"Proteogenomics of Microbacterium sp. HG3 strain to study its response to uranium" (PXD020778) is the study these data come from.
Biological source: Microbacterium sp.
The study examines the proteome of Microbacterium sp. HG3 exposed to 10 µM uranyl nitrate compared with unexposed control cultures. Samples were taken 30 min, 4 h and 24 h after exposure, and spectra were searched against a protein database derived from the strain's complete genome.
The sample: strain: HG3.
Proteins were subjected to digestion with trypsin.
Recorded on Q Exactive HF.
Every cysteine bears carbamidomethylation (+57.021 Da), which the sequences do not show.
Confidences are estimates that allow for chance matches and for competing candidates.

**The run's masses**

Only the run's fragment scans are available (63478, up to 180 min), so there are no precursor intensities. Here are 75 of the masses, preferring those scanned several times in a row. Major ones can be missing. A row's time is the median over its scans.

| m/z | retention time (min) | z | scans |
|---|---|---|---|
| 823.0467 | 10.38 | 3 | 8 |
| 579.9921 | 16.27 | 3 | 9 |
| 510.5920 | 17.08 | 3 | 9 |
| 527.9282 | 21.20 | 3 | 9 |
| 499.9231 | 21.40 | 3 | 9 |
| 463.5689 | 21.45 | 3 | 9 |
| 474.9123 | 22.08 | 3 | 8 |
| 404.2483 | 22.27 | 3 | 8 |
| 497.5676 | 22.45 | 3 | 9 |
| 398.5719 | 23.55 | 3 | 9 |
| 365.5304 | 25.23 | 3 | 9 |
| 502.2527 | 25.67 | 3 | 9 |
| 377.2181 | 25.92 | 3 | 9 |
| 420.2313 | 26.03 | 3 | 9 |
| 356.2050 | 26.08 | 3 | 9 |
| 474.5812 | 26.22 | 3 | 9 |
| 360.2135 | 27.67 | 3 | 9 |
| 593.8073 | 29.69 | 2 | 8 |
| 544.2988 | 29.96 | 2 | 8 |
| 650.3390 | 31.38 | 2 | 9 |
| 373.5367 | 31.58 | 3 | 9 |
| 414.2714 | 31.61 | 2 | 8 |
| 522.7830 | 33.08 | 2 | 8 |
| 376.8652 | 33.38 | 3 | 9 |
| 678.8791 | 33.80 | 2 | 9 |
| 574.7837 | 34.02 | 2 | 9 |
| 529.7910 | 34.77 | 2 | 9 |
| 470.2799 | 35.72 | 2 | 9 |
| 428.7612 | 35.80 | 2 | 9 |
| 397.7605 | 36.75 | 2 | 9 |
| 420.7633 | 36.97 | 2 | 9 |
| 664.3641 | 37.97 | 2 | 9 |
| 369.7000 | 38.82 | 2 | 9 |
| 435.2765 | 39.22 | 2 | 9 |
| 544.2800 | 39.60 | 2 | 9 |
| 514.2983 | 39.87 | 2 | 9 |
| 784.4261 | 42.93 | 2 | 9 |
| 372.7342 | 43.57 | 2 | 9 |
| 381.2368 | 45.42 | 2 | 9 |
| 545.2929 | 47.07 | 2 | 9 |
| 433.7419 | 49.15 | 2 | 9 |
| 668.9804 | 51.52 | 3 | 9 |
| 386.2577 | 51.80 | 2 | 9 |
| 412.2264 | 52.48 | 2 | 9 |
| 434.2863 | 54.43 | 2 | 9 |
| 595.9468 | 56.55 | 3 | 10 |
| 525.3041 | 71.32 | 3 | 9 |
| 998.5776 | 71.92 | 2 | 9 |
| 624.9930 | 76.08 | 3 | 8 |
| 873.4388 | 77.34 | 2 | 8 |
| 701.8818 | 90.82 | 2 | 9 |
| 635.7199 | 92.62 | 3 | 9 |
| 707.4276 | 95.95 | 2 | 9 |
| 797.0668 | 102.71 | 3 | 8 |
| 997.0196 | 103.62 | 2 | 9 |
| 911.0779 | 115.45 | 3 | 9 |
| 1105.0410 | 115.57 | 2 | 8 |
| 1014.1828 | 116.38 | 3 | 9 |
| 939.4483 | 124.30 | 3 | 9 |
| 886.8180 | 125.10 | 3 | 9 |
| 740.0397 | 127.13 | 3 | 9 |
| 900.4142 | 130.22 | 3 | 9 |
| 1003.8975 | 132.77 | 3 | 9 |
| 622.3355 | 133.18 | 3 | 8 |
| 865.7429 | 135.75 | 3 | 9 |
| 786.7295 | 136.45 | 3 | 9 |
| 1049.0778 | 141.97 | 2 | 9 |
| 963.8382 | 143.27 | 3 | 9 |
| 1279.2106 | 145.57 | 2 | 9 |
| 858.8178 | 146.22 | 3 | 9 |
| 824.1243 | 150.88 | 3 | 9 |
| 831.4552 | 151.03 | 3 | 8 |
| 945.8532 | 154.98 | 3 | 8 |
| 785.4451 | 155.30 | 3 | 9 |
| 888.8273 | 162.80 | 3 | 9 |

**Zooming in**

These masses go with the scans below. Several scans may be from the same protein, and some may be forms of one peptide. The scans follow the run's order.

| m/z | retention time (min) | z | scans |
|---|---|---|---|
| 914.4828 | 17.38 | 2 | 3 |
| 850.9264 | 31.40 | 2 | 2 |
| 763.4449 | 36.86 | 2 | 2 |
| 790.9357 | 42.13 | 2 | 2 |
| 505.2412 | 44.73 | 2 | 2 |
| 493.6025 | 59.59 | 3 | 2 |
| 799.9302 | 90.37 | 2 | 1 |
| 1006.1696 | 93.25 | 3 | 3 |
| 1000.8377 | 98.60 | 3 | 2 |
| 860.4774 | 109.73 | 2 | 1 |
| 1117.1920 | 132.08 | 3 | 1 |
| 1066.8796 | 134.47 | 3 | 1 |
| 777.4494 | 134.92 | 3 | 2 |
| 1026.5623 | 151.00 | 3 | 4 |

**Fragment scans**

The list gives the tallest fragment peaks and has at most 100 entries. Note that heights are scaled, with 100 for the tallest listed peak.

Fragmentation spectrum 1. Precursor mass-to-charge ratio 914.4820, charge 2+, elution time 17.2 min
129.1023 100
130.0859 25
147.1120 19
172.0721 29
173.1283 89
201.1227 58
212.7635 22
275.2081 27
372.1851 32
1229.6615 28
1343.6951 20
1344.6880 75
Peak assignments: {"y1-H2O": 129.1023, "a2": 173.1283, "b2": 201.1227, "b4": 372.1851, "internal NG": 172.0721, "y2": 275.2081, "y1-NH3": 130.0859, "y11": 1343.6951, "y1": 147.1120}
First choice: SLNGIDEENNRPTLKK
Confidence: fairly confident

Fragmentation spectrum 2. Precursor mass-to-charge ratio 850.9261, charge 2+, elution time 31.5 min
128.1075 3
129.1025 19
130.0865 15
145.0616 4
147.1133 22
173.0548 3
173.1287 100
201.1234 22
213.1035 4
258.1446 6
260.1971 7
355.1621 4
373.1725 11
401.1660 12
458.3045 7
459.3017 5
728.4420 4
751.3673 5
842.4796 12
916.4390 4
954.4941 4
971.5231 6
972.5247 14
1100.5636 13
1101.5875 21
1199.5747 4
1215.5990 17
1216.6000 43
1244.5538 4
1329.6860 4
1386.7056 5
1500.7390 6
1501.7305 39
Relative to scan 1, the neutral mass is about 127.11 Da lighter. Shared peaks include scan 1's b2 and y1. Moved by the same mass: scan 1's y11 to 1216.6000 (y10 here).
Peak assignments: {"a2": 173.1287, "y10": 1216.6000, "y1": 147.1133, "b2": 201.1234, "y1-H2O": 129.1025, "y1-NH3": 130.0865, "y8": 972.5247, "y4": 458.3045, "y2": 260.1971, "y13": 1500.7390, "y12": 1386.7056, "y10-NH3": 1199.5747, "y8-H2O": 954.4941, "y11": 1329.6860, "b4-NH3": 355.1621, "y6": 728.4420}
First choice: SLNGIDEEN[Deamidated]NRPTLK
Confidence: leaning
Also possible: SLNGIDEENN[Deamidated]RPTLK (doubtful)

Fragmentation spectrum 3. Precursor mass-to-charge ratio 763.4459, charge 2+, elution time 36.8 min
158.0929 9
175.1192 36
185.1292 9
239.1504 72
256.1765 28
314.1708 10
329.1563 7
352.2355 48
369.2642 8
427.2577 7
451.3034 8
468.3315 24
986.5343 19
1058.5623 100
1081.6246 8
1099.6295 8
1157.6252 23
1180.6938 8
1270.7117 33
Peak assignments: {"y11": 1058.5623, "b2-NH3": 239.1504, "b3-NH3": 352.2355, "y1": 175.1192, "y13": 1270.7117, "b2": 256.1765, "b4": 468.3315, "y12": 1157.6252, "y1-NH3": 158.0929, "b4-NH3": 451.3034, "b12": 1180.6938, "b3": 369.2642, "b11": 1081.6246, "y3-NH3": 329.1563}
First choice: VRIVPGSGTITVNGR
Confidence: leaning
Also possible: VRLVPGSGTITVNGR (doubtful)

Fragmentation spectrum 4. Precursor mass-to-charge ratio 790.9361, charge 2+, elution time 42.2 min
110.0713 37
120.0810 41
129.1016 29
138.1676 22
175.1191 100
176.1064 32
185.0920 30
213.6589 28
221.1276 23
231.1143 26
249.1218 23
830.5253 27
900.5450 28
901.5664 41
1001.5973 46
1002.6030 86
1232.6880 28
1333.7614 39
Peak assignments: {"y1": 175.1191, "y9": 1001.5973, "Imm-F": 120.0810, "y8": 900.5450, "b2-H2O": 231.1143, "b2": 249.1218, "a2": 221.1276}
First choice: FTTTETASLNVIKR
Confidence: fairly confident

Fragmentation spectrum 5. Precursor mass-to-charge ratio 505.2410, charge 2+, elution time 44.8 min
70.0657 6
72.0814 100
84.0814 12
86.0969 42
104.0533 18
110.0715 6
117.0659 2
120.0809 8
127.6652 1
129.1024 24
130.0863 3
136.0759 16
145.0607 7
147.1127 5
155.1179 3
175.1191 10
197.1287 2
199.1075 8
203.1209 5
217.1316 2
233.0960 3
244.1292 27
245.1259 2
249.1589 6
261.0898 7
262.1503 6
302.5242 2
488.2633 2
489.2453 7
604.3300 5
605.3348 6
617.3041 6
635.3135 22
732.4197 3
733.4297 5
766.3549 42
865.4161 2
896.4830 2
Peak assignments: {"Imm-V": 72.0814, "y6": 766.3549, "b3": 244.1292, "y5": 635.3135, "Imm-M": 104.0533, "y1": 175.1191, "Imm-F": 120.0809, "y4-NH3": 489.2453, "b2": 145.0607, "internal ME": 261.0898, "Imm-P": 70.0657, "y5-H2O": 617.3041, "y2": 262.1503, "internal ME-CO": 233.0960, "a2": 117.0659, "y2-NH3": 245.1259, "y7": 865.4161, "y4-H2O": 488.2633}
First choice: SGVMEPFSR
Confidence: confident

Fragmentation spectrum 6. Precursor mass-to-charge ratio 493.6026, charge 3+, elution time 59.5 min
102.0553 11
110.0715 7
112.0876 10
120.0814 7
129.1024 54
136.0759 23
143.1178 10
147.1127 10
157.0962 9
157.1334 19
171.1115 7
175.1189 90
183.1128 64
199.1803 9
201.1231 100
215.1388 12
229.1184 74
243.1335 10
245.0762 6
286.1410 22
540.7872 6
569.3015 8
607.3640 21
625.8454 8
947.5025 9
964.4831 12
Peak assignments: {"a2": 201.1231, "y1": 175.1189, "b2": 229.1184, "internal GV-CO": 129.1024, "Imm-Y": 136.0759, "internal DLG": 286.1410, "y4": 607.3640, "y8-NH3": 964.4831, "Imm-R-NH3": 112.0876, "internal LG-CO": 143.1178, "internal GV": 157.0962, "y10²⁺": 569.3015, "y11²⁺": 625.8454, "internal LG": 171.1115, "y9²⁺": 540.7872}
First choice: LDLGVGTTDYLRR
Confidence: fairly confident

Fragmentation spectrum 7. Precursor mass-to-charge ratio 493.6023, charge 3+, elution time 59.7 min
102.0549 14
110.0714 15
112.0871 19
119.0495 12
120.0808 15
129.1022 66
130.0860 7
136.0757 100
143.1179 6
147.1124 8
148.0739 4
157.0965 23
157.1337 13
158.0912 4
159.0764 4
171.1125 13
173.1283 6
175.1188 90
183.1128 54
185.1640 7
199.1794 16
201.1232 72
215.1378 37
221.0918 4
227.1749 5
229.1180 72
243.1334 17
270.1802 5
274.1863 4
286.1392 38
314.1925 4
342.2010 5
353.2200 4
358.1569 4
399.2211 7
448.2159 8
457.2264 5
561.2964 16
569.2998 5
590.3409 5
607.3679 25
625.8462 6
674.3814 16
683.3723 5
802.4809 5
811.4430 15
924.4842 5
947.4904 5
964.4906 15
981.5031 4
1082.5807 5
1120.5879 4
Same precursor as scan 6 and at about the same time. Shared peaks include that scan's b2, y1, y4, y10²⁺ and y11²⁺.
Peak assignments: {"Imm-Y": 136.0757, "y1": 175.1188, "b2": 229.1180, "a2": 201.1232, "internal GV-CO": 129.1022, "internal DLG": 286.1392, "y4": 607.3679, "internal GV": 157.0965, "Imm-R-NH3": 112.0871, "y8-NH3": 964.4906, "internal LG": 171.1125, "b4": 399.2211, "y11²⁺": 625.8462, "internal LG-CO": 143.1179, "y4-NH3": 590.3409, "y12²⁺": 683.3723, "y10²⁺": 569.2998, "y7": 924.4842, "internal LGV": 270.1802, "b3": 342.2010, "internal GT": 159.0764, "y1-NH3": 158.0912, "y8": 981.5031, "y10-NH3": 1120.5879, "y2-NH3": 314.1925}
First choice: LDLGVGTTDYLRR
Confidence: confident

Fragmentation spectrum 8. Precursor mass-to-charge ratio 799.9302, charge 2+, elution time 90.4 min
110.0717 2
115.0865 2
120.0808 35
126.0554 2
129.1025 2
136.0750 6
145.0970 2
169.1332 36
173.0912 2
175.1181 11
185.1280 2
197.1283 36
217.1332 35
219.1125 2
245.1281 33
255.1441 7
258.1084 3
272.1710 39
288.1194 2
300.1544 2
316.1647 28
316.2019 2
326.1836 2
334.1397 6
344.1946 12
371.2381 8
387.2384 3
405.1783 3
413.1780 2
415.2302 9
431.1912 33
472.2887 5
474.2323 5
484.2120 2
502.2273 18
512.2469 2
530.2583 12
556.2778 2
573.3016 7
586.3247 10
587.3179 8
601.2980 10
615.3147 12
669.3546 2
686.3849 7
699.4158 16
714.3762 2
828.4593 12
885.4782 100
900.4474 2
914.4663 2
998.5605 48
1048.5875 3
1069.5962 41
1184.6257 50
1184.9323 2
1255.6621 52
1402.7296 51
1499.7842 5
Peak assignments: {"y8": 885.4782, "y12": 1255.6621, "y13": 1402.7296, "y11": 1184.6257, "y9": 998.5605, "y10": 1069.5962, "y2": 272.1710, "a2": 169.1332, "b2": 197.1283, "internal PF-CO": 217.1332, "Imm-F": 120.0808, "internal PF": 245.1281, "internal PFAD": 431.1912, "internal PFA": 316.1647, "internal PFADA": 502.2273, "y6": 699.4158, "y7": 828.4593, "internal PFADAL": 615.3147, "b3": 344.1946, "b5": 530.2583, "y1": 175.1181, "y5": 586.3247, "b6": 601.2980, "b4": 415.2302, "y3": 371.2381, "a7": 686.3849, "a6": 573.3016, "y2-NH3": 255.1441, "internal FAD": 334.1397, "y4": 472.2887, "y14": 1499.7842, "internal ADA": 258.1084, "internal FADA": 405.1783, "a4": 387.2384, "b7": 714.3762, "b9": 900.4474, "b3-H2O": 326.1836, "internal FA": 219.1125, "internal DAL": 300.1544, "internal AL": 185.1280, "a3": 316.2019, "b5-H2O": 512.2469}
First choice: VPFADALGELNTVPR
Confidence: confident

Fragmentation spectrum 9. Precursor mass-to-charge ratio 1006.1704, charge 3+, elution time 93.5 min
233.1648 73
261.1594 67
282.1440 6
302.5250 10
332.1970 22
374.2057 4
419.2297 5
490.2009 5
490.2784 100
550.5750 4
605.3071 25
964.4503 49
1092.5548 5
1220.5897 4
Peak assignments: {"y4": 490.2784, "a2": 233.1648, "b2": 261.1594, "y8": 964.4503, "y5": 605.3071, "b3": 332.1970, "b4": 419.2297, "y9": 1092.5548, "y10": 1220.5897}
First choice: FLASPTTGSATLFM[Oxidation]NLQQKPFDDPAFR
Confidence: fairly confident

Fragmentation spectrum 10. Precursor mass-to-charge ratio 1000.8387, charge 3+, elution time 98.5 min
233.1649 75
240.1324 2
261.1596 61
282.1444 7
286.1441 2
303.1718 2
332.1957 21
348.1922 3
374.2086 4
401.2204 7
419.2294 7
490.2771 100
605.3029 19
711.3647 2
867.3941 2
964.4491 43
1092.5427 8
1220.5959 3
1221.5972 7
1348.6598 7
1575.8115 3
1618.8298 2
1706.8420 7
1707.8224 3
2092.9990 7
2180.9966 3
Relative to scan 9, the neutral mass is about 16.00 Da lighter. Shared peaks include that scan's b2, b3, b4, y4, y5, y8, y9 and y10.
Peak assignments: {"y4": 490.2771, "a2": 233.1649, "b2": 261.1596, "y8": 964.4491, "b3": 332.1957, "y5": 605.3029, "y9": 1092.5427, "b4": 419.2294, "y14": 1706.8420, "b4-H2O": 401.2204, "y11": 1348.6598, "y10": 1220.5959, "y7": 867.3941}
First choice: FLASPTTGSATLFMNLQQKPFDDPAFR
Confidence: fairly confident

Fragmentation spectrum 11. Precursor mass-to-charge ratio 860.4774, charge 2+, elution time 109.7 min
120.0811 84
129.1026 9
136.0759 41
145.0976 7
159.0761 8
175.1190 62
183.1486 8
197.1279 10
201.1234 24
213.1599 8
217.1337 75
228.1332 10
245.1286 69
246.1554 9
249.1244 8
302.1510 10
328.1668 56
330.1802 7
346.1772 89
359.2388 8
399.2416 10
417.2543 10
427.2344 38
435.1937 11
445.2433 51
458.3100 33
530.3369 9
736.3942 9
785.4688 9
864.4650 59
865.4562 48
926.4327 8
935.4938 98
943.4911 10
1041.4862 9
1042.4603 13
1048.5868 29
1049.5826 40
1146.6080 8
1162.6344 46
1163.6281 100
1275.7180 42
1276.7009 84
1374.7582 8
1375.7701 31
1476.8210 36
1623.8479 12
Peak assignments: {"y9": 935.4938, "b3": 346.1772, "Imm-F": 120.0811, "a2": 217.1337, "b2": 245.1286, "y1": 175.1190, "y8": 864.4650, "b3-H2O": 328.1668, "b4": 445.2433, "y11": 1162.6344, "y12": 1275.7180, "Imm-Y": 136.0759, "b4-H2O": 427.2344, "y4": 458.3100, "y10": 1048.5868, "internal TV": 201.1234, "internal LN": 228.1332, "y2": 246.1554, "y6": 736.3942, "b7": 785.4688, "internal VL": 213.1599, "y13": 1374.7582, "internal FT": 249.1244, "y3": 359.2388}
First choice: PFTVLNLAGAYDVIAR
Confidence: confident

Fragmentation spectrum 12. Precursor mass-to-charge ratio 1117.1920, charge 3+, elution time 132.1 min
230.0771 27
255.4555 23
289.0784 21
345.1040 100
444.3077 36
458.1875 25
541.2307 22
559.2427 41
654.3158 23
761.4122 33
Peak assignments: {"internal DND": 345.1040, "b5": 559.2427, "y3": 444.3077, "y6": 761.4122, "internal DN": 230.0771, "internal IDND": 458.1875, "b6-H2O": 654.3158, "b5-H2O": 541.2307}
First choice: TIDNDLQATDYSFGFDTAVNIATDAMDRLR
Confidence: tentative

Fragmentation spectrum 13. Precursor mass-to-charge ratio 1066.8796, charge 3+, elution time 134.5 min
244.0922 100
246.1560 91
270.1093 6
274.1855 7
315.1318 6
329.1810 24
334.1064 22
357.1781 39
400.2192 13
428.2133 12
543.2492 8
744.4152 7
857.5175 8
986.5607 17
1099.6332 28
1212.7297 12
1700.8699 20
Peak assignments: {"b3": 244.0922, "y2": 246.1560, "b4": 357.1781, "a4": 329.1810, "a5": 400.2192, "b5": 428.2133}
First choice: DAGLADSVFADEVAAVEALRPLSVQEALDAR
Confidence: tentative

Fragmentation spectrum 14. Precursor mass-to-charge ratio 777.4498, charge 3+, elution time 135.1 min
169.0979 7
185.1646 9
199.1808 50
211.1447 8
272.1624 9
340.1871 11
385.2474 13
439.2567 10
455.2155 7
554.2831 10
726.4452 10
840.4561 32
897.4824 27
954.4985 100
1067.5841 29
Peak assignments: {"y10": 954.4985, "a2": 199.1808, "y8": 840.4561, "y11": 1067.5841, "y9": 897.4824, "b4": 385.2474, "internal PIE": 340.1871, "internal LLDP": 439.2567, "y5-NH3": 554.2831, "b7": 726.4452, "internal ISA": 272.1624, "internal PI": 211.1447, "internal DPIE": 455.2155, "internal PA": 169.0979}
First choice: LISALLDPIEVVIGGPATELGPR
Confidence: fairly confident

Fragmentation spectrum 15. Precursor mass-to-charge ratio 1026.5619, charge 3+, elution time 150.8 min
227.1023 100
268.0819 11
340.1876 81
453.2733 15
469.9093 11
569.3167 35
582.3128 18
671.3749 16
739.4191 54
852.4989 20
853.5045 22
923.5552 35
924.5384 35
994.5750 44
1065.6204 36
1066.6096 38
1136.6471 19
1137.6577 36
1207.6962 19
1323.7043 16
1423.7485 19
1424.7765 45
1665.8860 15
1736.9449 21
Peak assignments: {"internal PE": 227.1023, "internal PEI": 340.1876, "y7": 739.4191, "y10": 994.5750, "y11": 1065.6204, "y9": 923.5552, "y5": 569.3167, "y8 iso1": 853.5045, "y8": 852.4989, "y12": 1136.6471, "y13": 1207.6962, "y15": 1423.7485, "internal PEILE": 582.3128, "b6": 671.3749, "b27²⁺": 1323.7043, "y9-H2O²⁺": 453.2733}
First choice: ALFPEILESTQIAGALTDAAAAALGLHTGVR
Confidence: fairly confident

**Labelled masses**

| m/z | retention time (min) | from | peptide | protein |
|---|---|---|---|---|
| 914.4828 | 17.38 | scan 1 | SLNGIDEENNRPTLKK | rpsI |
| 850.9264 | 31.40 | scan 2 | SLNGIDEEN[Deamidated]NRPTLK (site uncertain) | rpsI |
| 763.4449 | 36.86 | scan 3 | VRIVPGSGTITVNGR (I or L uncertain) | rpsI |
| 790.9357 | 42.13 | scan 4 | FTTTETASLNVIKR | nrdR |
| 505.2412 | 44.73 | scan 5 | SGVMEPFSR | nrdR |
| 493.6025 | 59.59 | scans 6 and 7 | LDLGVGTTDYLRR | - |
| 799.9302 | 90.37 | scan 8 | VPFADALGELNTVPR | 6-phosphofructokinase (A0ACD4B289) |
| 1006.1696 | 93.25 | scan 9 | FLASPTTGSATLFM[Oxidation]NLQQKPFDDPAFR | - |
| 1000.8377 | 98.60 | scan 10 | FLASPTTGSATLFMNLQQKPFDDPAFR | - |
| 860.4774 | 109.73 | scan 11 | PFTVLNLAGAYDVIAR | rpsI |
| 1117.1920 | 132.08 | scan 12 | TIDNDLQATDYSFGFDTAVNIATDAMDRLR (uncertain) | 6-phosphofructokinase (A0ACD4B289), if the peptide is right |
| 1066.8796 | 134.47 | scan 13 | DAGLADSVFADEVAAVEALRPLSVQEALDAR (uncertain) | - |
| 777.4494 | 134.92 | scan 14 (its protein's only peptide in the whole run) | LISALLDPIEVVIGGPATELGPR | ROK family protein (A0A4Y4B4R9) (rests on one peptide) |
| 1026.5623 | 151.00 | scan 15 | ALFPEILESTQIAGALTDAAAAALGLHTGVR | - |

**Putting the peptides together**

- Scans 1, 2, 3 and 11: 4 peptides of 30S ribosomal protein S9 (rpsI, A0ACD4B938, Microbacterium maritypicum). These scans cover residues 49-63, 81-96 and 116-131 of its 161 residues.
- Scans 4 and 5: 2 peptides of Transcriptional regulator NrdR (nrdR, A0ACD4BAF9, Microbacterium maritypicum). These scans cover residues 38-60 of its 156 residues.